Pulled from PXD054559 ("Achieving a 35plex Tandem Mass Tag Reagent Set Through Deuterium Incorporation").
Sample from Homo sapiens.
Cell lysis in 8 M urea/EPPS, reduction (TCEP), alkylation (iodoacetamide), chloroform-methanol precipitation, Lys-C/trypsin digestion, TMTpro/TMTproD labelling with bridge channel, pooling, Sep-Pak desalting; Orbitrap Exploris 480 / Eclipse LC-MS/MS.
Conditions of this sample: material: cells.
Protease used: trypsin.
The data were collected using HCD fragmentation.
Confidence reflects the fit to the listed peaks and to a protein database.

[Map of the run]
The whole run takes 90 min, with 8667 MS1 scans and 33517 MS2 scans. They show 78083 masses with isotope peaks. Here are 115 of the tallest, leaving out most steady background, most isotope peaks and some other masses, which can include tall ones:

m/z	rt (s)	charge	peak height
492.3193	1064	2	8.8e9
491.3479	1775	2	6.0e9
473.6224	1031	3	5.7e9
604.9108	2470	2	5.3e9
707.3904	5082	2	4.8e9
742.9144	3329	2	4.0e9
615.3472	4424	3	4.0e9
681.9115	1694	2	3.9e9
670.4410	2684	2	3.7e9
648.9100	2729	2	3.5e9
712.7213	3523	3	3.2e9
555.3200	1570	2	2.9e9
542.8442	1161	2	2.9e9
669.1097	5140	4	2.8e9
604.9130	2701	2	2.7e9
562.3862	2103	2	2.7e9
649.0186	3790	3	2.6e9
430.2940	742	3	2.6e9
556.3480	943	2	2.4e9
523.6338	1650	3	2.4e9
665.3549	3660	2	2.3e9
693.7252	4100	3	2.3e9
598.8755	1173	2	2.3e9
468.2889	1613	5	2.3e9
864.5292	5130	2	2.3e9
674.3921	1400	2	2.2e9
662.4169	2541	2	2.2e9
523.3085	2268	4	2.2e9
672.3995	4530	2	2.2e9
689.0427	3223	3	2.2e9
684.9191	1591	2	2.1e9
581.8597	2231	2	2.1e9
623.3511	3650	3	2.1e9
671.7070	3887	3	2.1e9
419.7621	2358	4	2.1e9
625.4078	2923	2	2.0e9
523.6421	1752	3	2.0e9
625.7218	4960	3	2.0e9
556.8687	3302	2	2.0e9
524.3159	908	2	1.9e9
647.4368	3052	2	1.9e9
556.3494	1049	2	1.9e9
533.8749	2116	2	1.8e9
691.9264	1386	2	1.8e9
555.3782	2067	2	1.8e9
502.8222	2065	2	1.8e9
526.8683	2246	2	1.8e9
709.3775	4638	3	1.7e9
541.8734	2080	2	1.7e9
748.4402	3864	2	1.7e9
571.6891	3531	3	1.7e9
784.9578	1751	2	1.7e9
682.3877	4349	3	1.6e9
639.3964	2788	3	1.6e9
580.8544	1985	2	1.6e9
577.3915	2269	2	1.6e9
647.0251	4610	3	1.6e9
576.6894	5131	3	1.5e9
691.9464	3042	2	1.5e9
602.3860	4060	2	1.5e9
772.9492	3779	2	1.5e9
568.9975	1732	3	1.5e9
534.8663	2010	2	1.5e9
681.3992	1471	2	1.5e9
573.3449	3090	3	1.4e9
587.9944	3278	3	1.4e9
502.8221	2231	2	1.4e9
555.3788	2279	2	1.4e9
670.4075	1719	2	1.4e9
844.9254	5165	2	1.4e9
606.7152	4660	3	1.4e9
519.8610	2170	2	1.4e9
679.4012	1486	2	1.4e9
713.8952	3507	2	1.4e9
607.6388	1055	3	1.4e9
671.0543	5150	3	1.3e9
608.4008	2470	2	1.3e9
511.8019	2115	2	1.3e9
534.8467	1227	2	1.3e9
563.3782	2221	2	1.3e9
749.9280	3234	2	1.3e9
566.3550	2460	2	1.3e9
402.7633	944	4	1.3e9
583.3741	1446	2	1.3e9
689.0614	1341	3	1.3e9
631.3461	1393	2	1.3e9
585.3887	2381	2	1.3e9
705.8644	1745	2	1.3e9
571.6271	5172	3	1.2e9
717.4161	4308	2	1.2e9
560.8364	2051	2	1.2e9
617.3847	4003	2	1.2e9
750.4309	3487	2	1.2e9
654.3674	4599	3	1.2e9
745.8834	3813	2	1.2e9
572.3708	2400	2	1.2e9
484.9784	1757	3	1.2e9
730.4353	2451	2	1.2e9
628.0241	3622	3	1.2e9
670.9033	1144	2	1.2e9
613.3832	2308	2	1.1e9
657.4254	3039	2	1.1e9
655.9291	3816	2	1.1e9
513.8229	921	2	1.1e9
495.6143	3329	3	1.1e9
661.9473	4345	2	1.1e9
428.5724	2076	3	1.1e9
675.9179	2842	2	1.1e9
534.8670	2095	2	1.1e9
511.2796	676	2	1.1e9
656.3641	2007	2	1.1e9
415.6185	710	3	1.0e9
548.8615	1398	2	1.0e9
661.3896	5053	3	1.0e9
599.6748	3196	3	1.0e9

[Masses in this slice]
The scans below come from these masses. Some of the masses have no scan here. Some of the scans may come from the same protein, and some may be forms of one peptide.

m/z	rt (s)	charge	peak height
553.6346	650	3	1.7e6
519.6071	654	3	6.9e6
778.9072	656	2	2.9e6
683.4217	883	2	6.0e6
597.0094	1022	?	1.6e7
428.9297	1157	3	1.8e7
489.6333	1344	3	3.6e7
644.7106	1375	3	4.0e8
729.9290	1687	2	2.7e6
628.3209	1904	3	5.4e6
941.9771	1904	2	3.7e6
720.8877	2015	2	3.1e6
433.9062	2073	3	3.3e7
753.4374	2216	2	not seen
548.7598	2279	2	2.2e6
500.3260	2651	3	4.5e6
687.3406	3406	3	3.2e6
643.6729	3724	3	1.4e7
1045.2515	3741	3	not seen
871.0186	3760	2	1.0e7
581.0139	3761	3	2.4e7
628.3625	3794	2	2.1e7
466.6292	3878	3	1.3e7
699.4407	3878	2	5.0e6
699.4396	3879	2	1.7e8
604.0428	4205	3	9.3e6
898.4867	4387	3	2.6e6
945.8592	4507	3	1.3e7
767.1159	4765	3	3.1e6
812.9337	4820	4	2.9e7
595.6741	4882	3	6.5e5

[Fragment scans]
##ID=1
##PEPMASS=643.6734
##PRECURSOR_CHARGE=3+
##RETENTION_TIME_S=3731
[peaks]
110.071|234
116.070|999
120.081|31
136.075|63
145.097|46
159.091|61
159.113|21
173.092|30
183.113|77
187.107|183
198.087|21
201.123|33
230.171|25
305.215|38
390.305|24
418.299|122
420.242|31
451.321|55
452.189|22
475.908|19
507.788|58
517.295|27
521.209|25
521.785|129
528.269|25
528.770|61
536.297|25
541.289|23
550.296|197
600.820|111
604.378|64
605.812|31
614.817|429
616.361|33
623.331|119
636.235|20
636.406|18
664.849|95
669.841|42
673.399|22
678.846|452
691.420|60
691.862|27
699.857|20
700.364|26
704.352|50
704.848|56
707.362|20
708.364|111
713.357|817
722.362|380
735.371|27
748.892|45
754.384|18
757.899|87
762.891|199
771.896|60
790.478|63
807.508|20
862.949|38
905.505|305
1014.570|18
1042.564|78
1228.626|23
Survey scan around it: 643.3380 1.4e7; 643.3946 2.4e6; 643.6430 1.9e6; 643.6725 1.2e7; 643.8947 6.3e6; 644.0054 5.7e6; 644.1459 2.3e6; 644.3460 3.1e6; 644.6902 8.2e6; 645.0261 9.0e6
Annotated peaks: y(1) +P 116.070 | y(2) +A 187.107 | b(1) +[+304.2071]-L 418.299 | b(2) +W 604.378 | b(4) +SV 790.478 | b(5) +D 905.505 | b(6) +H 1042.564 | b(6)^2+ 521.785 | b(7)^2+ +G 550.296 | b(8) +E 1228.626 | b(8)^2+ 614.817 | b(9)^2+ +Q 678.846 | b(10)^2+ +S 722.362 | b(11)^2+ +V 771.896 | b(3)-H2O 673.399 | b(7)-H2O^2+ 541.289 | b(8)-H2O^2+ 605.812 | b(9)-H2O^2+ 669.841 | b(10)-H2O^2+ 713.357 | b(11)-H2O^2+ 762.891 | b(13)-H2O^2+ 862.949 | a(1) 390.305 | a(6) 1014.570 | TA-CO internal 145.097 | TA internal 173.092 | VT-H2O internal 183.113 | VT internal 201.123 | HGEQ internal 452.189 | Imm-H 110.071 | Imm-W 159.091 | whole tag 305.215
Best hit: [+304.2071]-LWSVDHGEQSVVTAP
Confidence: confident, 99%
Not ruled out: -
From: TGF-beta-activated kinase 1 and MAP3K7-binding protein 1 (TAB1, Q15750)

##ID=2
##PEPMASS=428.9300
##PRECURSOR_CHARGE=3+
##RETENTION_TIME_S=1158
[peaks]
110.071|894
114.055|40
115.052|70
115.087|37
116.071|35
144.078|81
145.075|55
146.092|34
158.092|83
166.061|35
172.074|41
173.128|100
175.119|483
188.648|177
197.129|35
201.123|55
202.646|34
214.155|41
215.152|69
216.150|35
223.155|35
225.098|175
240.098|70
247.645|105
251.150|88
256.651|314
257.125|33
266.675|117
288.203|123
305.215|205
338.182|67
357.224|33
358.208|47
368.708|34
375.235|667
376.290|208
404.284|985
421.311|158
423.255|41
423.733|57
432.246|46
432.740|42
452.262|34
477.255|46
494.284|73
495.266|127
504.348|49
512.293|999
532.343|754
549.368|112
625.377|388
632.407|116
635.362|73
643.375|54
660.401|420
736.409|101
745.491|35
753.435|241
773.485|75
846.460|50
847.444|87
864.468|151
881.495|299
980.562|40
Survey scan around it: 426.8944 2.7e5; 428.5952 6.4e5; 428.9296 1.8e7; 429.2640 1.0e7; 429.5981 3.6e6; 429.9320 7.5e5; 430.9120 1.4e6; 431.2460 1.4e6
Annotated peaks: y(1) +R 175.119 | y(2) +L 288.203 | y(3) +S 375.235 | y(4) +H 512.293 | y(4)^2+ 256.651 | y(5) +L 625.377 | y(6) +Q 753.435 | y(7) +Q 881.495 | b(1) +[+304.2071]-V 404.284 | b(2) +Q 532.343 | b(3) +Q 660.401 | b(4) +L 773.485 | y(1)-NH3 158.092 | y(3)-H2O 357.224 | y(3)-NH3 358.208 | y(4)-H2O 494.284 | y(4)-NH3 495.266 | y(4)-H2O^2+ 247.645 | y(6)-NH3 736.409 | y(6)-NH3^2+ 368.708 | y(7)-NH3 864.468 | y(7)-H2O^2+ 432.246 | y(7)-NH3^2+ 432.740 | b(3)-NH3 643.375 | a(1) 376.290 | a(2) 504.348 | a(3) 632.407 | a(4) 745.491 | precursor-NH3^3+ 423.255 | SL-CO internal 173.128 | SL internal 201.123 | LH-CO internal 223.155 | HS internal 225.098 | LH internal 251.150 | QQ internal 257.125 | LHS internal 338.182 | Imm-H 110.071 | whole tag 305.215
Best hit: [+304.2071]-VQQLHSLR
Confidence: confident, 99%
Not ruled out: -
From: Pleckstrin-2 (PLEK2, Q9NYT0)

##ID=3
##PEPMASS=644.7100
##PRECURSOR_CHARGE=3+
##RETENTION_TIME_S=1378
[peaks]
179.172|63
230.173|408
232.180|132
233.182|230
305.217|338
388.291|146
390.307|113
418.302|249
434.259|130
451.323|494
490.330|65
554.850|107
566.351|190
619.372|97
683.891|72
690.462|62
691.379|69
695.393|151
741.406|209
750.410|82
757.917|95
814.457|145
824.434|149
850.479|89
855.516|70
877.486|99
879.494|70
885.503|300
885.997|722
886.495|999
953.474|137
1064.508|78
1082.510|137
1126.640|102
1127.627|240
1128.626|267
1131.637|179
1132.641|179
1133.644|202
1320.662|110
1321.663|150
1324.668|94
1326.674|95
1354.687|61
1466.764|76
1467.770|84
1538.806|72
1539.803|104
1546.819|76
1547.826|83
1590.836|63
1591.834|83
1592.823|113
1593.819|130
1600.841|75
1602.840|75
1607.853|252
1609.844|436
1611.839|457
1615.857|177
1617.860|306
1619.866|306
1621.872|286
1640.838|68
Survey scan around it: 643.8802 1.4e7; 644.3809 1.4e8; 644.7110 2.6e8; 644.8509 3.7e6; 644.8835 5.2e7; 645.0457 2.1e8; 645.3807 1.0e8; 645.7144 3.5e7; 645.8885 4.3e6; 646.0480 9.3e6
Annotated peaks: y(1) +K[+304.2071] 451.323 | y(2) +D 566.351 | y(3) +E 695.393 | y(4) +E 824.434 | y(5) +E 953.474 | y(7)^2+ +K[+304.2071]E 757.917 | b(1) +[+304.2071]-L 418.302 | b(3)^2+ +K[+304.2071]E 490.330 | b(4)^2+ +E 554.850 | b(5)^2+ +E 619.372 | b(6)^2+ +E 683.891 | b(7)^2+ +D 741.406 | y(6)-H2O 1064.508 | a(1) 390.307 | whole tag 305.217
Best hit: [+304.2071]-LK[+304.2071]EEEEDK[+304.2071]
Confidence: confident, 99%
Not ruled out: -
From: Calreticulin (CALR, P27797)

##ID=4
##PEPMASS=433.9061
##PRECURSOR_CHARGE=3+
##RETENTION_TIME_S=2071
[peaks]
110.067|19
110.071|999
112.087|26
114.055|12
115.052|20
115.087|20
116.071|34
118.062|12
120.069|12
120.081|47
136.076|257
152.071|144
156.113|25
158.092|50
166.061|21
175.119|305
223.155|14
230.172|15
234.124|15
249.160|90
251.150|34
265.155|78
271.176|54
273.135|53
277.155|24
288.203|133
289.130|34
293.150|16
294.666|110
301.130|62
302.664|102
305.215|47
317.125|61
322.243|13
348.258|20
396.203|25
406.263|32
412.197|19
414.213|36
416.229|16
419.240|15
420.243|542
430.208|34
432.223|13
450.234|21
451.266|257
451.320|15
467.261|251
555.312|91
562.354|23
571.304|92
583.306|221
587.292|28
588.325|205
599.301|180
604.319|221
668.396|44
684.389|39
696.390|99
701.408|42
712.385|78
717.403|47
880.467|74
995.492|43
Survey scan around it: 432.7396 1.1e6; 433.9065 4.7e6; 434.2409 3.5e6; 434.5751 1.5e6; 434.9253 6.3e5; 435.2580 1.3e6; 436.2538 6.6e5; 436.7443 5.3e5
Annotated peaks: y(1) +R 175.119 | y(5) 604.319 | y(5)^2+ 302.664 | y(6) +L 717.403 | y(7) +Y 880.467 | b(1) +[+304.2071]-D 420.243 | b(2) +Y 583.306 | b(3) +L 696.390 | y(1)-NH3 158.092 | y(5)-NH3 587.292 | y(7)-NH3^2+ 432.223 | a(2) 555.312 | a(3) 668.396 | MAVQ internal 430.208 | Imm-R-NH3 112.087 | Imm-Y 136.076 | whole tag 305.215
Best hit: [+304.2071]-DYLMAVQR
Confidence: probable, 90%
Not ruled out: -
From: ADAMTS-like protein 5 (ADAMTSL5, Q6ZMM2)

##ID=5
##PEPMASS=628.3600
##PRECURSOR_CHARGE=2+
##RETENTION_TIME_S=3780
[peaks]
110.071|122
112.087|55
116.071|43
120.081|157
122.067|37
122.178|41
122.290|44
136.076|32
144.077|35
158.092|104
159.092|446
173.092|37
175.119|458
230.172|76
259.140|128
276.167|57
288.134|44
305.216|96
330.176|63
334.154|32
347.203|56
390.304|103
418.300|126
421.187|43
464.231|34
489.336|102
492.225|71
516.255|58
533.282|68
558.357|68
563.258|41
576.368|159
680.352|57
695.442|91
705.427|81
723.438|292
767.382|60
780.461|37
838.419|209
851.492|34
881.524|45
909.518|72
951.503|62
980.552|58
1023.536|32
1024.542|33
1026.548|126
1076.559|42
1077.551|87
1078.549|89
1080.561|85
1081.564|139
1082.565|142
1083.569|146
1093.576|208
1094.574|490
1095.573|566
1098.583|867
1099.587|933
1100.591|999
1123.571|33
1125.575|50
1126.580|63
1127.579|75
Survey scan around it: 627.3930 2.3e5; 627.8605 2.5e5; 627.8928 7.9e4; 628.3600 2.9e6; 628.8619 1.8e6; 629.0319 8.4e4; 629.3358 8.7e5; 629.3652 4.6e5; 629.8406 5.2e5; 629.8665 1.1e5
Annotated peaks: y(1) +R 175.119 | y(2) +T 276.167 | y(3) +A 347.203 | y(4) +W 533.282 | y(5) +F 680.352 | y(6) +S 767.382 | y(7) +A 838.419 | b(1) +[+304.2071]-I 418.300 | b(2) +A 489.336 | b(3) +S 576.368 | b(4) +F 723.438 | b(5) +W 909.518 | b(6) +A 980.552 | y(1)-NH3 158.092 | y(2)-NH3 259.140 | y(3)-NH3 330.176 | y(4)-NH3 516.255 | b(3)-H2O 558.357 | b(4)-H2O 705.427 | a(1) 390.304 | a(4) 695.442 | a(5) 881.524 | SFW internal 421.187 | ASFW internal 492.225 | Imm-R-NH3 112.087 | Imm-F 120.081 | Imm-W 159.092 | whole tag 305.216
Best hit: [+304.2071]-IASFWATR
Confidence: confident, 99%
Not ruled out: -
From: Zinc finger and BTB domain-containing protein 10 (ZBTB10, Q96DT7)

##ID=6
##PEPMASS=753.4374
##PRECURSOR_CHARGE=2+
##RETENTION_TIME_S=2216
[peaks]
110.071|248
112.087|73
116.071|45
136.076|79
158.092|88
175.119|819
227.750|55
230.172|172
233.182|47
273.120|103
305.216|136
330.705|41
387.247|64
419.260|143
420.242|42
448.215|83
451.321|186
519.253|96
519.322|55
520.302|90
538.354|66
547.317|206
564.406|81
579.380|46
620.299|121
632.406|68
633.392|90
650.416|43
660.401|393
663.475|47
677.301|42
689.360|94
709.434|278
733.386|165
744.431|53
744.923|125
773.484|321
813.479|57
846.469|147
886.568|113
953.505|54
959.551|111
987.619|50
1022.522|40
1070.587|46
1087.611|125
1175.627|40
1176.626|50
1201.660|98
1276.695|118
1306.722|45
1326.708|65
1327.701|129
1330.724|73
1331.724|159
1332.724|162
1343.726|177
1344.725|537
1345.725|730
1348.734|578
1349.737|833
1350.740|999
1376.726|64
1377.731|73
Annotated peaks: y(1) +R 175.119 | y(4) +SAD 448.215 | y(5) +A 519.253 | y(6) +T 620.299 | y(7) +L 733.386 | y(8) +I 846.469 | y(9) +L 959.551 | y(10) +Q 1087.611 | b(1) +[+304.2071]-N 419.260 | b(2) +Q 547.317 | b(3) +L 660.401 | b(4) +I 773.484 | b(5) +L 886.568 | b(6) +T 987.619 | y(1)-NH3 158.092 | y(2)-NH3 273.120 | y(10)-NH3 1070.587 | a(2) 519.322 | a(3) 632.406 | precursor-H2O^2+ 744.431 | precursor-NH3^2+ 744.923 | Imm-R-NH3 112.087 | whole tag 305.216
Best hit: [+304.2071]-NQLILTASADR
Confidence: confident, 99%
Not ruled out: -
From: WD repeat-containing protein 41 (WDR41, Q9HAD4)

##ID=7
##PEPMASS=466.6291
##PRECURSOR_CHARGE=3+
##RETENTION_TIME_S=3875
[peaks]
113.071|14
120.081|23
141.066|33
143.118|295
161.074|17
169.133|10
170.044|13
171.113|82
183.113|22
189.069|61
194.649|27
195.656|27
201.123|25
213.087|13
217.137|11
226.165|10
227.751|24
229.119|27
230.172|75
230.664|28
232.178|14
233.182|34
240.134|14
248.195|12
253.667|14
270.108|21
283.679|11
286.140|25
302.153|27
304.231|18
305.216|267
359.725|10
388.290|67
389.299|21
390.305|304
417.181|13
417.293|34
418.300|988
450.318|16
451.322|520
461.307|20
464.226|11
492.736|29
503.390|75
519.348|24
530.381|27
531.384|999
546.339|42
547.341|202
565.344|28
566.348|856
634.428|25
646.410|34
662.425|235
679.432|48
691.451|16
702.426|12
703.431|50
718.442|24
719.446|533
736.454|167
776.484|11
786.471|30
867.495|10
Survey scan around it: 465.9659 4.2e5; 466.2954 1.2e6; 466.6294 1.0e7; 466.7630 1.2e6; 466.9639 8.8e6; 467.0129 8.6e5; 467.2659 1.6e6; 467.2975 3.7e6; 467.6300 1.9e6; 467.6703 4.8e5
Annotated peaks: y(1) +K[+304.2071] 451.322 | y(1)^2+ 226.165 | y(2) +D 566.348 | y(2)^2+ 283.679 | y(3) +L 679.432 | y(4) +G 736.454 | y(5) +M 867.495 | b(1) +[+304.2071]-I 418.300 | b(2) +I 531.384 | b(3) +M 662.425 | b(4) +G 719.446 | y(4)-H2O 718.442 | y(4)-H2O^2+ 359.725 | a(1) 390.305 | a(2) 503.390 | a(3) 634.428 | a(4) 691.451 | GL-CO internal 143.118 | MG-CO internal 161.074 | GL internal 171.113 | MG internal 189.069 | LD-CO internal 201.123 | LD internal 229.119 | GLD internal 286.140 | IMG internal 302.153 | MGLD internal 417.181 | whole tag 305.216
Best hit: [+304.2071]-IIMGLDK[+304.2071]
Confidence: confident, 99%
Not ruled out: -
From: Nuclear cap-binding protein subunit 2 (NCBP2, P52298)

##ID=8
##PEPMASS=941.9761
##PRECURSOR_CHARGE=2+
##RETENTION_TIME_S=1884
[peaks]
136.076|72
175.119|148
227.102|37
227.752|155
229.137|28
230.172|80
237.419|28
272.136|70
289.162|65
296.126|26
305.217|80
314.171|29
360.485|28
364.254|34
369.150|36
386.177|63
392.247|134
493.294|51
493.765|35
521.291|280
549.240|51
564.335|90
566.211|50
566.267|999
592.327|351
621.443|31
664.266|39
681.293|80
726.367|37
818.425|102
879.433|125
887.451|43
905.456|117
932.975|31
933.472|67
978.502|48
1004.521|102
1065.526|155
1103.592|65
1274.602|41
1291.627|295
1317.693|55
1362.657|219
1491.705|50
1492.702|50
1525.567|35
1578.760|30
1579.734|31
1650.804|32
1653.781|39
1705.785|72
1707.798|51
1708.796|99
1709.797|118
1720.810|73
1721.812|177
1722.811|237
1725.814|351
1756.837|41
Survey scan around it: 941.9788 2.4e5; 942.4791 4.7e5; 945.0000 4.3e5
Annotated peaks: y(1) +R 175.119 | y(2) +N 289.162 | y(4) +YN 566.267 | y(5) +D 681.293 | y(7) +VV 879.433 | y(8) +V 978.502 | y(9) +S 1065.526 | y(11) +PE 1291.627 | y(12) +A 1362.657 | y(13) +E 1491.705 | b(1) +[+304.2071]-S 392.247 | b(2) +E 521.291 | b(3) +A 592.327 | b(5) +PE 818.425 | b(6) +S 905.456 | b(7) +V 1004.521 | b(8) +V 1103.592 | b(10) +VD 1317.693 | y(2)-NH3 272.136 | y(3)-NH3 386.177 | y(4)-NH3 549.240 | y(5)-NH3 664.266 | y(11)-NH3 1274.602 | b(6)-H2O 887.451 | a(1) 364.254 | a(2) 493.294 | a(3) 564.335 | precursor-H2O^2+ 932.975 | precursor-NH3^2+ 933.472 | PE internal 227.102 | VVD internal 314.171 | Imm-Y 136.076 | whole tag 305.217 | y(13) isotope 1492.702
Best hit: [+304.2071]-SEAPESVVVDYNNR
Confidence: confident, 99%
Not ruled out: -
From: Zinc finger and BTB domain-containing protein 10 (ZBTB10, Q96DT7)

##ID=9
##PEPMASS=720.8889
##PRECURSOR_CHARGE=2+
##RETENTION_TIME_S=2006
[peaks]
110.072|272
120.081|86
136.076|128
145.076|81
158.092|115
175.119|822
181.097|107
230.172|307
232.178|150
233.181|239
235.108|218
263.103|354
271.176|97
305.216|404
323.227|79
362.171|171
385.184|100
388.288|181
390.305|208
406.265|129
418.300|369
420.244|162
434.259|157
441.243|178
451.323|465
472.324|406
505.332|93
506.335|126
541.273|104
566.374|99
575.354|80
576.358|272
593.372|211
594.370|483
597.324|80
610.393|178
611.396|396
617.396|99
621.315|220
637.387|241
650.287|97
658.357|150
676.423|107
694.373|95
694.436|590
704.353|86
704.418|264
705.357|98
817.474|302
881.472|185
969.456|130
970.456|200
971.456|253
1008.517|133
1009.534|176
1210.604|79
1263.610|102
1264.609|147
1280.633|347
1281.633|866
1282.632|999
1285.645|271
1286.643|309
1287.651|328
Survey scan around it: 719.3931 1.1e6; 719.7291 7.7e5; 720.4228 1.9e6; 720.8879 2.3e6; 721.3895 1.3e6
Annotated peaks: y(1) +R 175.119 | y(4) +LAL 472.324 | b(1) +[+304.2071]-E 434.259 | b(2) +Y 597.324 | b(5) +QED 969.456 | y(1)-NH3 158.092 | y(2)-NH3 271.176 | a(1) 406.265 | Imm-Y 136.076 | whole tag 305.216
Best hit: [+304.2071]-EYQEDLALR
Confidence: probable, 90%
Not ruled out: -
From: RanBP-type and C3HC4-type zinc finger-containing protein 1 (RBCK1, Q9BYM8)

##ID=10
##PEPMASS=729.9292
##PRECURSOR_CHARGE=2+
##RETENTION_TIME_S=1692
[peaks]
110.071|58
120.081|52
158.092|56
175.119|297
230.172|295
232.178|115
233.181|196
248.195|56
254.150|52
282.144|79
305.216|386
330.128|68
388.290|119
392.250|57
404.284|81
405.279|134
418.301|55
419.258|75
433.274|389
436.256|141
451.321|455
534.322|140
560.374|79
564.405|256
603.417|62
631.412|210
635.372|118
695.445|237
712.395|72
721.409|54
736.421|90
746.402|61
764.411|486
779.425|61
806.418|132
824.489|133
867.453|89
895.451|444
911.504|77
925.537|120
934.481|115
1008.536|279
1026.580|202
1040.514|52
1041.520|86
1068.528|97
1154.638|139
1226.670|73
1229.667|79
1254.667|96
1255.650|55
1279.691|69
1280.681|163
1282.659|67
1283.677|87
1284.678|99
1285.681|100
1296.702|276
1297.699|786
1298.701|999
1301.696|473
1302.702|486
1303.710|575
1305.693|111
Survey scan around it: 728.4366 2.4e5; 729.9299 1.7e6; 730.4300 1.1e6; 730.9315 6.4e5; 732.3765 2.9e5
Annotated peaks: y(1) +K[+304.2071] 451.321 | y(2) +L 564.405 | y(3) +M 695.445 | y(4) +E 824.489 | y(5) +T 925.537 | y(6) +T 1026.580 | b(1) +[+304.2071]-Q 433.274 | b(2) +T 534.322 | b(3) +T 635.372 | b(4) +E 764.411 | b(5) +M 895.451 | b(6) +L 1008.536 | b(4)-H2O 746.402 | a(1) 405.279 | a(4) 736.421 | a(5) 867.453 | precursor-NH3^2+ 721.409 | whole tag 305.216
Best hit: [+304.2071]-QTTEMLK[+304.2071]
Confidence: confident, 99%
Not ruled out: -
From: RanBP-type and C3HC4-type zinc finger-containing protein 1 (RBCK1, Q9BYM8)

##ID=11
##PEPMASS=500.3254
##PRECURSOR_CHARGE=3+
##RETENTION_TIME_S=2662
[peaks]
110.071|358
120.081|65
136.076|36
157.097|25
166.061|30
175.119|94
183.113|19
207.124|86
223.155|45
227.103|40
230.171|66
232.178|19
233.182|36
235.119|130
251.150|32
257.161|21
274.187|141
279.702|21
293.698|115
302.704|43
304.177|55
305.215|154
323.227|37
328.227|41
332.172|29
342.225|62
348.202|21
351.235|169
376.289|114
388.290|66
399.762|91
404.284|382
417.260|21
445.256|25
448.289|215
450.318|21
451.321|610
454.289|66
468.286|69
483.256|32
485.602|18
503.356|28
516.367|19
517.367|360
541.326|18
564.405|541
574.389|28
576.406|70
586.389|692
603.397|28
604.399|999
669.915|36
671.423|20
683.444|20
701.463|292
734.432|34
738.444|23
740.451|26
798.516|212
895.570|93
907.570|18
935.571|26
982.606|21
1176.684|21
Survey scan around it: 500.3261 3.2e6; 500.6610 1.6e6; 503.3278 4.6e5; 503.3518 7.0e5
Annotated peaks: y(1) +K[+304.2071] 451.321 | y(2) +I 564.405 | y(3)^2+ +H 351.235 | y(4)^2+ +P 399.762 | y(5) +P 895.570 | y(5)^2+ 448.289 | y(6) +S 982.606 | b(1) +[+304.2071]-V 404.284 | b(2) +L 517.367 | b(3) +S 604.399 | b(6) +PPH 935.571 | b(6)^2+ 468.286 | b(3)-H2O 586.389 | b(4)-H2O 683.444 | a(1) 376.289 | a(3) 576.406 | a(6) 907.570 | PH-CO internal 207.124 | HI-CO internal 223.155 | PH internal 235.119 | HI internal 251.150 | PPH internal 332.172 | PHI internal 348.202 | PPHI internal 445.256 | Imm-H 110.071 | whole tag 305.215
Best hit: [+304.2071]-VLSPPHIK[+304.2071]
Confidence: confident, 99%
Not ruled out: -
From: Ubiquitin-associated protein 1 (UBAP1, Q9NZ09)

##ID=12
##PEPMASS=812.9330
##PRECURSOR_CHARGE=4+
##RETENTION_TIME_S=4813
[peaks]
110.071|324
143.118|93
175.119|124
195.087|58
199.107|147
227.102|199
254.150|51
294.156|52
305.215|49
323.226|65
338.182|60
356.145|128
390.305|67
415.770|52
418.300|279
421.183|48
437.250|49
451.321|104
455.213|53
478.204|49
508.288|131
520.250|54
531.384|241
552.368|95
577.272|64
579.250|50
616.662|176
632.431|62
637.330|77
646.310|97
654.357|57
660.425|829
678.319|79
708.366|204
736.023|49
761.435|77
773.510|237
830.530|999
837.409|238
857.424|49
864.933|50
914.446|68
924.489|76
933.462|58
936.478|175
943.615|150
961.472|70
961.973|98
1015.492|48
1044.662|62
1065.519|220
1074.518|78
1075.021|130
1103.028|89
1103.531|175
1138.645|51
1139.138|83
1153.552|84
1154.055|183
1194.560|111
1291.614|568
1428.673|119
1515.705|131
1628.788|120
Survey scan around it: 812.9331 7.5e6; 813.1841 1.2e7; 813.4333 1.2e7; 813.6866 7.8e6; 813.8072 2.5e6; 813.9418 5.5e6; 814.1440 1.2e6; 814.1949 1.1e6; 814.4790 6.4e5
Annotated peaks: y(1) +R 175.119 | y(2) +Y 338.182 | y(3) +V 437.250 | y(4) +A 508.288 | y(5) +E 637.330 | y(6) +A 708.366 | y(7) +E 837.409 | y(8) +V 936.478 | y(9) +E 1065.519 | y(10) +E 1194.560 | y(11) +P 1291.614 | y(11)^2+ 646.310 | y(12) +H 1428.673 | y(13) +S 1515.705 | y(14) +L 1628.788 | y(17)^2+ +GHV 961.472 | y(19)^2+ +PE 1074.518 | y(20)^2+ +G 1103.028 | y(21)^2+ +T 1153.552 | b(1) +[+304.2071]-L 418.300 | b(2) +L 531.384 | b(3) +E 660.425 | b(4) +L 773.510 | b(5) +G 830.530 | b(6) +I 943.615 | b(7) +T 1044.662 | b(12)^2+ 761.435 | a(1) 390.305 | a(3) 632.431 | GH internal 195.087 | PE-CO internal 199.107 | PE internal 227.102 | GHV internal 294.156 | PEE internal 356.145 | PEGH internal 421.183 | PEEV internal 455.213 | PEGHV internal 520.250 | Imm-H 110.071 | whole tag 305.215 | y(17)^2+ isotope 961.973 | y(19)^2+ isotope 1075.021 | y(20)^2+ isotope 1103.531 | y(21)^2+ isotope 1154.055
Best hit: [+304.2071]-LLELGITGPEGHVLSHPEEVEAEAVYR
Confidence: confident, 99%
Not ruled out: -
From: Dihydropyrimidinase-related protein 4 (DPYSL4, O14531)

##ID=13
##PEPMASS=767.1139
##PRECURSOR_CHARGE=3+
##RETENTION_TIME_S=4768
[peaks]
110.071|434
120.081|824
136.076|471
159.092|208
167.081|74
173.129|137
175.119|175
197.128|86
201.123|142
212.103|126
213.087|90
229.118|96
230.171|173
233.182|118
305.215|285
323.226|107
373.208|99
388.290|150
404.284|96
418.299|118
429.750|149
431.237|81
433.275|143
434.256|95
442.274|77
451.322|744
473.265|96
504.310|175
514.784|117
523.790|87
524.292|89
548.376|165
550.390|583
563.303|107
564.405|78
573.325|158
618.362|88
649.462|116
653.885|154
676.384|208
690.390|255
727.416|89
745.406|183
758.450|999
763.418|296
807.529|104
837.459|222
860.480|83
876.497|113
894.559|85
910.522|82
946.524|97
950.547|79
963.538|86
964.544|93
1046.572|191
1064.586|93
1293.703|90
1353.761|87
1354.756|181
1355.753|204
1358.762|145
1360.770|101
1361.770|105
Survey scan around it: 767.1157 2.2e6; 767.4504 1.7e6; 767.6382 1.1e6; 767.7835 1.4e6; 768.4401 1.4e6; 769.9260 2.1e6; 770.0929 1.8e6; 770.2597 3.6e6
Annotated peaks: y(1) +K[+304.2071] 451.322 | y(2) +V 550.390 | y(3) +V 649.462 | y(5) +GT 807.529 | y(6) +S 894.559 | b(1) +[+304.2071]-E 434.256 | b(2) +E 563.303 | b(3) +I 676.384 | b(4) +S 763.418 | b(5) +L 876.497 | b(6) +S 963.538 | b(7) +T 1064.586 | b(4)-H2O 745.406 | b(7)-H2O 1046.572 | whole tag 305.215 | b(6) isotope 964.544
Best hit: [+304.2071]-EEISLSTVELSGTVVK[+304.2071]
Confidence: confident, 99%
Not ruled out: -
From: Pleckstrin-2 (PLEK2, Q9NYT0)

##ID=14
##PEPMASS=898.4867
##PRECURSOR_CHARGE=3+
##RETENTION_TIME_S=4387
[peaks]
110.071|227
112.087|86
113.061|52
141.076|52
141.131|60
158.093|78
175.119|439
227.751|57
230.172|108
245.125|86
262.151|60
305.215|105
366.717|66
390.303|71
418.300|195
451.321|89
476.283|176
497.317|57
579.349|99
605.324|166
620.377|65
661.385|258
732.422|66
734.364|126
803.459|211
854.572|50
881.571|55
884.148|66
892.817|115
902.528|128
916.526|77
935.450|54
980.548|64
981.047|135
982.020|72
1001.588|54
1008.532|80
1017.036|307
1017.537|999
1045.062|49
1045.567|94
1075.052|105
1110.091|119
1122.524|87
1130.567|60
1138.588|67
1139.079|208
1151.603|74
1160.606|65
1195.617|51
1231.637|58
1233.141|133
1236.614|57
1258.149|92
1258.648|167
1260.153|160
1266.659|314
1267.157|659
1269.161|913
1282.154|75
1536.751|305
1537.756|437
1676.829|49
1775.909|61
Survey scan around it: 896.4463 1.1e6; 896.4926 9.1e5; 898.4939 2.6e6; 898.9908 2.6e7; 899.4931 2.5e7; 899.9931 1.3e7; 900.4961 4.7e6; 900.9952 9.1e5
Annotated peaks: y(1) +R 175.119 | y(2) +S 262.151 | y(4) +TL 476.283 | y(5) +E 605.324 | y(6) +E 734.364 | y(10) 1122.524 | y(14) 1536.751 | y(19)^2+ 1017.036 | y(21)^2+ +QD 1138.588 | b(1) +[+304.2071]-L 418.300 | b(3) +QD 661.385 | b(4) +A 732.422 | b(5) +A 803.459 | b(6) +V 902.528 | b(7) +V 1001.588 | b(8)^2+ +R 579.349 | b(16)^2+ 980.548 | b(17)^2+ +E 1045.062 | b(21)^2+ 1260.153 | y(1)-NH3 158.093 | y(2)-NH3 245.125 | y(19)-NH3^2+ 1008.532 | b(19)-NH3^2+ 1151.603 | a(1) 390.303 | precursor-NH3^3+ 892.817 | Imm-R-NH3 112.087 | whole tag 305.215 | b(16)^2+ isotope 981.047 | b(17)^2+ isotope 1045.567 | y(14) isotope 1537.756
Best hit: [+304.2071]-LQDAAVVRPGFLSTAEEETLSR
Confidence: confident, 99%
Not ruled out: -
From: Alpha-ketoglutarate-dependent dioxygenase alkB homolog 7, mitochondrial (ALKBH7, Q9BT30)

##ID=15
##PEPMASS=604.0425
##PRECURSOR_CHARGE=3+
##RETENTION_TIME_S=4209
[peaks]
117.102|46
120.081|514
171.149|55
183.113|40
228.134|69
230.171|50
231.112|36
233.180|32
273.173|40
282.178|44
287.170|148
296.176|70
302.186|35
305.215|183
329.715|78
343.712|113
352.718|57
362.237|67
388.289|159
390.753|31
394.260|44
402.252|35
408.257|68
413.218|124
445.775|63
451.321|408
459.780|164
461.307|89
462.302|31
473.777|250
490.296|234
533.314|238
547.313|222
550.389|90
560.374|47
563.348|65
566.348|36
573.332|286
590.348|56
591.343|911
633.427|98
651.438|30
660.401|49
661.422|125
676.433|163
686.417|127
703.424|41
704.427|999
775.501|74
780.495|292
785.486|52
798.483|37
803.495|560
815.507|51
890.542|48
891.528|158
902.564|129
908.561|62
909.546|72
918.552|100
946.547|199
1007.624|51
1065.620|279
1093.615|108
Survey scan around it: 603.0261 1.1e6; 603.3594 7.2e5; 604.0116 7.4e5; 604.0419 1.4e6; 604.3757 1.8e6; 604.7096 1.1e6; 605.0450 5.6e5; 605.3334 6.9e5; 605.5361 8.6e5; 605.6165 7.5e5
Annotated peaks: y(1) +K[+304.2071] 451.321 | y(2) +V 550.389 | y(3) +T[-18.0106] 633.427 | y(4) +F 780.495 | y(4)^2+ 390.753 | y(5) +Q 908.561 | y(6) +V 1007.624 | b(1) +[+304.2071]-G 362.237 | b(2) +Q 490.296 | b(3) +T 591.343 | b(4) +L 704.427 | b(5) +V 803.495 | b(6) +V 902.564 | y(5)-H2O 890.542 | y(5)-NH3 891.528 | y(5)-H2O^2+ 445.775 | b(3)-H2O 573.332 | b(4)-H2O 686.417 | b(5)-H2O 785.486 | a(2) 462.302 | a(3) 563.348 | a(4) 676.433 | a(5) 775.501 | T[-18.0106]V internal 183.113 | VQ internal 228.134 | FT[-18.0106] internal 231.112 | Imm-F 120.081 | whole tag 305.215
Best hit: [+304.2071]-GQTLVVQFT[-18.0106]VK[+304.2071]
Confidence: probable, 85%
Not ruled out: -
From: Calreticulin (CALR, P27797)

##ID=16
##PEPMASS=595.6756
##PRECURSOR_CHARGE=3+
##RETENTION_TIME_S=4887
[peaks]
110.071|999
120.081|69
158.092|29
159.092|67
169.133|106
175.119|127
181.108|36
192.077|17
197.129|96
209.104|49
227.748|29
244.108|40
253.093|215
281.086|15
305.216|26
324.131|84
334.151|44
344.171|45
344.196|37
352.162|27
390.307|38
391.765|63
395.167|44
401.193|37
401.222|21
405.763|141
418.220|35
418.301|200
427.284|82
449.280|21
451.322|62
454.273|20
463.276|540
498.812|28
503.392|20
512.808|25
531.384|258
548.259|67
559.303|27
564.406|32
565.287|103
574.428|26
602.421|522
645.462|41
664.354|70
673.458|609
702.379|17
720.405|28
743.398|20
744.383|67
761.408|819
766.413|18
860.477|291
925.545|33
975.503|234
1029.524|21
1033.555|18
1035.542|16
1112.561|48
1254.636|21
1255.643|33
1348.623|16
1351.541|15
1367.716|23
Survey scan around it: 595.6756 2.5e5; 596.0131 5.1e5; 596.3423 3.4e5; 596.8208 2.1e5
Annotated peaks: y(1) +R 175.119 | y(3) +GW 418.220 | y(4) +F 565.287 | y(5) +V 664.354 | y(6) +P 761.408 | y(7) +V 860.477 | y(8) +D 975.503 | y(9) +H 1112.561 | y(11) +AA 1254.636 | y(12) +L 1367.716 | b(1) +[+304.2071]-L 418.301 | b(2) +L 531.384 | b(3) +A 602.421 | b(4) +A 673.458 | b(5)^2+ +H 405.763 | b(6) +D 925.545 | b(6)^2+ 463.276 | b(7)^2+ +V 512.808 | y(1)-NH3 158.092 | y(2)-NH3 344.171 | y(3)-NH3 401.193 | y(4)-NH3 548.259 | y(6)-NH3 744.383 | b(6)-H2O^2+ 454.273 | a(1) 390.307 | a(2) 503.392 | a(3) 574.428 | a(4) 645.462 | VP-CO internal 169.133 | AH-CO internal 181.108 | VP internal 197.129 | AH internal 209.104 | GW internal 244.108 | HD internal 253.093 | AHD internal 324.131 | PVF internal 344.196 | HDV internal 352.162 | AAHD internal 395.167 | Imm-H 110.071 | Imm-F 120.081 | Imm-W 159.092 | whole tag 305.216 | y(11) isotope 1255.643
Best hit: [+304.2071]-LLAAHDVPVFGWR
Confidence: confident, 99%
Not ruled out: -
From: 2-oxoglutarate dehydrogenase-like, mitochondrial (OGDHL, Q9ULD0)

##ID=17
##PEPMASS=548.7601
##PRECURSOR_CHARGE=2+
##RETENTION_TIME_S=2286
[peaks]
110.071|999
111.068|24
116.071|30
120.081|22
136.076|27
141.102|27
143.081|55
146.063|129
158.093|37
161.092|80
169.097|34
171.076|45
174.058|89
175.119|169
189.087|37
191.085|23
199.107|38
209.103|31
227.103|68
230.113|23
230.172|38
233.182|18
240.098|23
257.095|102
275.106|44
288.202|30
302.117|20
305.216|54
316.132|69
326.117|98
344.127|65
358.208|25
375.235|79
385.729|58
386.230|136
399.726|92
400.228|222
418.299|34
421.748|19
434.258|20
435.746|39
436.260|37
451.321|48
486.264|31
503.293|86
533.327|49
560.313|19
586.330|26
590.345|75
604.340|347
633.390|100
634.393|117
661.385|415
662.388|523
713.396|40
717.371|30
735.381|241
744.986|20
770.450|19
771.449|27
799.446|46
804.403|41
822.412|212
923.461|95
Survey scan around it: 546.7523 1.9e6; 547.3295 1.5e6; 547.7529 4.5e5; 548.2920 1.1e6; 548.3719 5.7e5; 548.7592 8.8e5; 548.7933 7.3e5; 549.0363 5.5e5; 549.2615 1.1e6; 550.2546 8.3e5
Annotated peaks: y(1) +R 175.119 | y(2) +L 288.202 | y(3) +S 375.235 | y(4) +Q 503.293 | y(5) +T 604.340 | y(6) +M 735.381 | y(7) +S 822.412 | y(8) +T 923.461 | b(1) +[+42.0106]-M 174.058 | b(2) +T 275.106 | y(1)-NH3 158.093 | y(3)-NH3 358.208 | y(4)-NH3 486.264 | y(5)-H2O 586.330 | y(6)-H2O 717.371 | y(7)-H2O 804.403 | b(2)-H2O 257.095 | b(3)-H2O 344.127 | a(1) 146.063
Best hit: [+42.0106]-MTSMTQSLR
Confidence: confident, 99%
Not ruled out: -
From: Acyl-coenzyme A thioesterase 13 (ACOT13, Q9NPJ3)

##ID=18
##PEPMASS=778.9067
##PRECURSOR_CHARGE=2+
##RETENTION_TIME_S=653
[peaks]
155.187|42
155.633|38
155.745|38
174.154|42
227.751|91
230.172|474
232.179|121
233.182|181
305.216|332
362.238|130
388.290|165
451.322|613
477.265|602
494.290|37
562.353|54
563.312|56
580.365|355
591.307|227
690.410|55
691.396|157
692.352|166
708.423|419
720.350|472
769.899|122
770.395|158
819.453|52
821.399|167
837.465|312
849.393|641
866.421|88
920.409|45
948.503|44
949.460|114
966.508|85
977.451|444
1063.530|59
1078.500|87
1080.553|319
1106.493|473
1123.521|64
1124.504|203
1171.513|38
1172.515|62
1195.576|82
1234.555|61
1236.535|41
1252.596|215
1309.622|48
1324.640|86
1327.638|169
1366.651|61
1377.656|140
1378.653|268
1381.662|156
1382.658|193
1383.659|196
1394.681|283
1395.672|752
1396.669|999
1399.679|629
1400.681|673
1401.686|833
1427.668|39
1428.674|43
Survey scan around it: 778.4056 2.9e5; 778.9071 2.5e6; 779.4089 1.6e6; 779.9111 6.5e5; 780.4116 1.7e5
Annotated peaks: y(1) +K[+304.2071] 451.322 | y(2) +E 580.365 | y(3) +Q 708.423 | y(4) +E 837.465 | y(5) +E 966.508 | y(6) +N 1080.553 | y(7) +D 1195.576 | b(1) +[+304.2071]-G 362.238 | b(2) +D 477.265 | b(3) +N 591.307 | b(4) +E 720.350 | b(5) +E 849.393 | b(6) +Q 977.451 | b(7) +E 1106.493 | y(2)-H2O 562.353 | y(3)-H2O 690.410 | y(3)-NH3 691.396 | y(4)-H2O 819.453 | y(5)-H2O 948.503 | y(6)-NH3 1063.530 | a(3) 563.312 | a(4) 692.352 | a(5) 821.399 | a(6) 949.460 | a(7) 1078.500 | precursor-H2O^2+ 769.899 | precursor-NH3^2+ 770.395 | whole tag 305.216
Best hit: [+304.2071]-GDNEEQEK[+304.2071]
Confidence: confident, 99%
Not ruled out: -
From: Nuclear cap-binding protein subunit 2 (NCBP2, P52298)

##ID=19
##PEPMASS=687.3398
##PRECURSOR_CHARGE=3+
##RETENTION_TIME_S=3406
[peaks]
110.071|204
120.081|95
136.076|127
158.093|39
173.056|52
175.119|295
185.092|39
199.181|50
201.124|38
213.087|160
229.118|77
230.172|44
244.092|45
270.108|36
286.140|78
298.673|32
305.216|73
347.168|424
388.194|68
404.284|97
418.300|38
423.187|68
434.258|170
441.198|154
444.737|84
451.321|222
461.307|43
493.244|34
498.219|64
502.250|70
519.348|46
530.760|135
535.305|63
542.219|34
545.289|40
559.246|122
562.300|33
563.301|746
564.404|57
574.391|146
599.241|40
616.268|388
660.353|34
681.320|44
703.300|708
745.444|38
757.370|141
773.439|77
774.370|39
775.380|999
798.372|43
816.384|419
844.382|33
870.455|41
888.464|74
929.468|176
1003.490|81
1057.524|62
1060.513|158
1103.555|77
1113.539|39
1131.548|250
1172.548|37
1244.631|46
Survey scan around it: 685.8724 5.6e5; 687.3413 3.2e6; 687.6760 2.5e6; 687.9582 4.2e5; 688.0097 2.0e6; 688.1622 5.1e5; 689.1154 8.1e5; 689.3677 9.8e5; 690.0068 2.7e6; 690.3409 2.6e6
Annotated peaks: y(1) +R 175.119 | y(3) +GD 347.168 | y(5) +PD 559.246 | y(6) +G 616.268 | y(7) +S 703.300 | y(8) +L 816.384 | y(9) +L 929.468 | y(11) +GA 1057.524 | y(12) +D 1172.548 | b(1) +[+304.2071]-E 434.258 | b(2) +E 563.301 | b(3) +P 660.353 | b(4) +D 775.380 | b(5) +L 888.464 | b(6) +D 1003.490 | b(7) +G 1060.513 | b(8) +A 1131.548 | b(9) +L 1244.631 | y(1)-NH3 158.093 | y(5)-NH3 542.219 | y(6)-NH3 599.241 | y(8)-H2O 798.372 | b(2)-H2O 545.289 | b(4)-H2O 757.370 | b(5)-H2O 870.455 | b(8)-H2O 1113.539 | a(2) 535.305 | a(8) 1103.555 | DG internal 173.056 | PD-CO internal 185.092 | LS internal 201.124 | PD internal 213.087 | DL internal 229.118 | DGA internal 244.092 | GPD internal 270.108 | LDG internal 286.140 | PDLD internal 441.198 | PDLDG internal 498.219 | whole tag 305.216
Best hit: [+304.2071]-EEPDLDGALLSGPDGDR
Confidence: confident, 99%
Not ruled out: -
From: Zinc finger and BTB domain-containing protein 10 (ZBTB10, Q96DT7)

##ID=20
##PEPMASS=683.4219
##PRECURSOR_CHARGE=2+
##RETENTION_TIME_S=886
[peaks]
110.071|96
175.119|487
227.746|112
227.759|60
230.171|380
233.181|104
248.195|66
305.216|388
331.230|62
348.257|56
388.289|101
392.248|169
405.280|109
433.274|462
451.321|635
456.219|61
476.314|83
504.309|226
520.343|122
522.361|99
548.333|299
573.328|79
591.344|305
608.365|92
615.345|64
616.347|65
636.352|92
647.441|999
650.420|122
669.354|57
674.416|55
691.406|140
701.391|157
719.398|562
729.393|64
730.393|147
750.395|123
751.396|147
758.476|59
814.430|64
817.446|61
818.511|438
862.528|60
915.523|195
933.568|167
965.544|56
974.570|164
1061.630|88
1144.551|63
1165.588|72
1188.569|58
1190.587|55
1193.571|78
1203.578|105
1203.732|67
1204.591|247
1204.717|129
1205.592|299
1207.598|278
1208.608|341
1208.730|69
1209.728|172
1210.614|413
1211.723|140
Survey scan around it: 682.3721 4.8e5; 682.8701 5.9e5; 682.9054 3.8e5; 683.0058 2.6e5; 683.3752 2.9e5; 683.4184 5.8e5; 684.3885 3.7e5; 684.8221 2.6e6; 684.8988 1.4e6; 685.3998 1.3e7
Annotated peaks: y(1) +K[+304.2071] 451.321 | y(3) +PV 647.441 | y(5) +SQ 862.528 | y(6) +A 933.568 | b(1) +[+304.2071]-Q 433.274 | b(2) +A 504.309 | b(3) +S 591.344 | b(4) +Q 719.398 | b(6) +PV 915.523 | y(4)-NH3 758.476 | b(3)-H2O 573.328 | b(4)-H2O 701.391 | a(1) 405.280 | a(2) 476.314 | a(4) 691.406 | precursor-H2O^2+ 674.416 | whole tag 305.216
Best hit: [+304.2071]-QASQPVK[+304.2071]
Confidence: confident, 99%
Not ruled out: -
From: WD repeat-containing protein 41 (WDR41, Q9HAD4)

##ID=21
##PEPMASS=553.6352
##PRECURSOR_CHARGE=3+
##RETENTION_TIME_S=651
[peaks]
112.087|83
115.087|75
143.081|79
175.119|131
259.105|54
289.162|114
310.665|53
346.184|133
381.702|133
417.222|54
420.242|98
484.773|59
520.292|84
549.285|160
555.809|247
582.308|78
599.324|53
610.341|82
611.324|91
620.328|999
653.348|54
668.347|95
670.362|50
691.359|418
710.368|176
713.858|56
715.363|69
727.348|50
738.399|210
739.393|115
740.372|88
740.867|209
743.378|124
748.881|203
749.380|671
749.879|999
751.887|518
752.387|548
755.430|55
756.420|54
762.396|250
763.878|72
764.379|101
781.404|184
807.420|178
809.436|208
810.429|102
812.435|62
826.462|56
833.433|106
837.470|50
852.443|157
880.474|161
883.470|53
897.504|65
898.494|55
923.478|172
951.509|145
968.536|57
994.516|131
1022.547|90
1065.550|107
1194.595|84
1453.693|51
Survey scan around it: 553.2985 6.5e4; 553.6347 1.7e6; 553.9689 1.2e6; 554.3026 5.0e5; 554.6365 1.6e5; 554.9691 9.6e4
Annotated peaks: y(5) 968.536 | y(5)^2+ 484.773 | y(6)^2+ +A 520.292 | y(7)^2+ +A 555.809 | b(1) +[+304.2071]-D 420.242 | b(2) +E 549.285 | b(3) +A 620.328 | b(4) +A 691.359 | y(5)-NH3 951.509 | y(6)-NH3 1022.547 | y(8)-H2O^2+ 611.324
Best hit: [+304.2071]-DEAATTWEK[+304.2071]
Confidence: confident, 98%
Not ruled out: -
From: Structure-specific endonuclease subunit SLX4 (SLX4, Q8IY92)

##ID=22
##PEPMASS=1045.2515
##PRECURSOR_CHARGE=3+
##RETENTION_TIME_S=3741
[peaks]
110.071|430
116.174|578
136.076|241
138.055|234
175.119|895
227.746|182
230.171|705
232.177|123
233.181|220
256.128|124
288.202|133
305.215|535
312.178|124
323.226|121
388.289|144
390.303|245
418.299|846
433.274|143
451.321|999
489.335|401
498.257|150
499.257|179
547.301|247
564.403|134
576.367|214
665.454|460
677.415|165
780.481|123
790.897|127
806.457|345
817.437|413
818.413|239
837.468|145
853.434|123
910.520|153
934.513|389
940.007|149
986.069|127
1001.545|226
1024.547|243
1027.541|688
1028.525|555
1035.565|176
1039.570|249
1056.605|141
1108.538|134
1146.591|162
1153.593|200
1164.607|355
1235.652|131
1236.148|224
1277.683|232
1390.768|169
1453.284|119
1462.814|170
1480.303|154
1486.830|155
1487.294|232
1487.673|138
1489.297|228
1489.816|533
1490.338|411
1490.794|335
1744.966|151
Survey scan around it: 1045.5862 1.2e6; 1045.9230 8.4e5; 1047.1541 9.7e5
Annotated peaks: y(1) +K[+304.2071] 451.321 | y(2) +I 564.403 | y(3) +T 665.454 | y(4) +D 780.481 | y(6) +DE 1024.547 | y(7) +E 1153.593 | b(1) +[+304.2071]-L 418.299 | b(2) +A 489.335 | b(3) +S 576.367 | b(4) +T 677.415 | b(5) +E 806.457 | b(6) +Q 934.513 | b(7) +T 1035.565 | b(8) +E 1164.607 | b(9) +L 1277.683 | b(10) +L 1390.768 | b(8)-H2O 1146.591 | a(1) 390.303 | precursor-NH3^3+ 1039.570 | whole tag 305.215
Best hit: [+304.2071]-LASTEQTELLASK[+304.2071]EDEDTIK[+304.2071]
Confidence: confident, 99%
Not ruled out: -
From: CDK5 regulatory subunit-associated protein 2 (CDK5RAP2, Q96SN8)

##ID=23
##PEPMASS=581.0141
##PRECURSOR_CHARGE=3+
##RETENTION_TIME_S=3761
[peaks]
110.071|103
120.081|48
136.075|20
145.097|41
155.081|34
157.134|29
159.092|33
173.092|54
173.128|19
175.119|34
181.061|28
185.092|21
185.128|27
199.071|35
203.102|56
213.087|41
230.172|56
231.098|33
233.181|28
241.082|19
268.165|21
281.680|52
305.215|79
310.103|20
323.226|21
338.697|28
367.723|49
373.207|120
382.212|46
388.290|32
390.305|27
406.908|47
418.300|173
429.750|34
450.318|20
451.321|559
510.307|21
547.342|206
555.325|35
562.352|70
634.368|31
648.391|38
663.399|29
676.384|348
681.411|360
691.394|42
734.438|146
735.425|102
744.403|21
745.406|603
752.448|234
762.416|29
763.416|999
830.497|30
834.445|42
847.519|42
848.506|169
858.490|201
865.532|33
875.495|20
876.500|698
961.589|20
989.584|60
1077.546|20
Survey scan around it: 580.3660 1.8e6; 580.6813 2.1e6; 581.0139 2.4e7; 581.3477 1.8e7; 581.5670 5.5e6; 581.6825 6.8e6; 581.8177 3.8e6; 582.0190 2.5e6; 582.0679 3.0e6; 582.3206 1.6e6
Annotated peaks: y(1) +K[+304.2071] 451.321 | y(3) +TE 681.411 | y(4) +A 752.448 | y(5) +L 865.532 | b(1) +[+304.2071]-L 418.300 | b(2) +E 547.342 | b(3) +E 676.384 | b(4) +S 763.416 | b(5) +L 876.500 | b(6) +L 989.584 | y(2)-H2O 562.352 | y(2)-H2O^2+ 281.680 | y(3)-H2O 663.399 | y(4)-H2O 734.438 | y(4)-NH3 735.425 | y(4)-H2O^2+ 367.723 | y(5)-H2O 847.519 | y(5)-NH3 848.506 | y(6)-NH3 961.589 | b(4)-H2O 745.406 | b(5)-H2O 858.490 | a(1) 390.305 | a(3) 648.391 | AT-CO internal 145.097 | AT-H2O internal 155.081 | LA-CO internal 157.134 | AT internal 173.092 | LA internal 185.128 | TE-CO internal 203.102 | TE-H2O internal 213.087 | TE internal 231.098 | whole tag 305.215
Best hit: [+304.2071]-LEESLLATEK[+304.2071]
Confidence: confident, 99%
Not ruled out: -
From: Kinesin-like protein KIF15 (KIF15, Q9NS87)

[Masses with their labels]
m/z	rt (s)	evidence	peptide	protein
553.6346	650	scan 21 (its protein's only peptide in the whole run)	[+304.2071]-DEAATTWEK[+304.2071]	SLX4 (rests on one peptide)
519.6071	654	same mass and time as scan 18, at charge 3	[+304.2071]-GDNEEQEK[+304.2071]	NCBP2
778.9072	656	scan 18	[+304.2071]-GDNEEQEK[+304.2071]	NCBP2
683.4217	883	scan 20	[+304.2071]-QASQPVK[+304.2071]	WDR41
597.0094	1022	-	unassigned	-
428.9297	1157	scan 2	[+304.2071]-VQQLHSLR	PLEK2
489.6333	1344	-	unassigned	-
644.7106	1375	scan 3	[+304.2071]-LK[+304.2071]EEEEDK[+304.2071]	CALR
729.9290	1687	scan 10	[+304.2071]-QTTEMLK[+304.2071]	RBCK1
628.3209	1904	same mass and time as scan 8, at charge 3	[+304.2071]-SEAPESVVVDYNNR	ZBTB10
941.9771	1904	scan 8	[+304.2071]-SEAPESVVVDYNNR	ZBTB10
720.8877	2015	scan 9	[+304.2071]-EYQEDLALR	RBCK1
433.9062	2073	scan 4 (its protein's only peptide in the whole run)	[+304.2071]-DYLMAVQR	ADAMTSL5 (rests on one peptide)
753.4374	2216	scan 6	[+304.2071]-NQLILTASADR	WDR41
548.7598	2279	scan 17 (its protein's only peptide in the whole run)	[+42.0106]-MTSMTQSLR	ACOT13 (rests on one peptide)
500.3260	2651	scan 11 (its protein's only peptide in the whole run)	[+304.2071]-VLSPPHIK[+304.2071]	UBAP1 (rests on one peptide)
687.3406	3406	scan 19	[+304.2071]-EEPDLDGALLSGPDGDR	ZBTB10
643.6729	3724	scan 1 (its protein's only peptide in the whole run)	[+304.2071]-LWSVDHGEQSVVTAP	TAB1 (rests on one peptide)
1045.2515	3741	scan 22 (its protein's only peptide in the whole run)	[+304.2071]-LASTEQTELLASK[+304.2071]EDEDTIK[+304.2071]	CDK5RAP2 (rests on one peptide)
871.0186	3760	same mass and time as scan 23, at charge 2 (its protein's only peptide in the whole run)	[+304.2071]-LEESLLATEK[+304.2071]	KIF15 (rests on one peptide)
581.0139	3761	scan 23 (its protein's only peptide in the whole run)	[+304.2071]-LEESLLATEK[+304.2071]	KIF15 (rests on one peptide)
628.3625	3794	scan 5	[+304.2071]-IASFWATR	ZBTB10
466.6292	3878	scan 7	[+304.2071]-IIMGLDK[+304.2071]	NCBP2
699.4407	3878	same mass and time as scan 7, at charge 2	[+304.2071]-IIMGLDK[+304.2071]	NCBP2
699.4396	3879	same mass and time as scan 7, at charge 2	[+304.2071]-IIMGLDK[+304.2071]	NCBP2
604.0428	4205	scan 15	[+304.2071]-GQTLVVQFT[-18.0106]VK[+304.2071]	CALR
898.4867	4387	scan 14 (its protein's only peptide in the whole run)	[+304.2071]-LQDAAVVRPGFLSTAEEETLSR	ALKBH7 (rests on one peptide)
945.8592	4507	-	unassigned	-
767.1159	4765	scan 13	[+304.2071]-EEISLSTVELSGTVVK[+304.2071]	PLEK2
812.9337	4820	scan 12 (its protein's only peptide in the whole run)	[+304.2071]-LLELGITGPEGHVLSHPEEVEAEAVYR	DPYSL4 (rests on one peptide)
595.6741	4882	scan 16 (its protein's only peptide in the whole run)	[+304.2071]-LLAAHDVPVFGWR	OGDHL (rests on one peptide)

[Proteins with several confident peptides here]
- Scans 2 and 13: 2 peptides of Pleckstrin-2 (PLEK2, Q9NYT0). These scans cover residues 111-118 and 235-250 of its 353 residues.
- Scans 3 and 15: 2 peptides of Calreticulin (CALR, P27797). These scans cover residues 88-98 and 367-374 of its 417 residues.
- Scans 5, 8 and 19: 3 peptides of Zinc finger and BTB domain-containing protein 10 (ZBTB10, Q96DT7). These scans cover residues 469-482, 498-505 and 618-634 of its 871 residues.
- Scans 6 and 20: 2 peptides of WD repeat-containing protein 41 (WDR41, Q9HAD4). These scans cover residues 103-113 and 378-384 of its 459 residues.
- Scans 7 and 18: 2 peptides of Nuclear cap-binding protein subunit 2 (NCBP2, P52298). These scans cover residues 27-34 and 69-75 of its 156 residues.
- Scans 9 and 10: 2 peptides of RanBP-type and C3HC4-type zinc finger-containing protein 1 (RBCK1, Q9BYM8). These scans cover residues 413-421 and 430-436 of its 510 residues.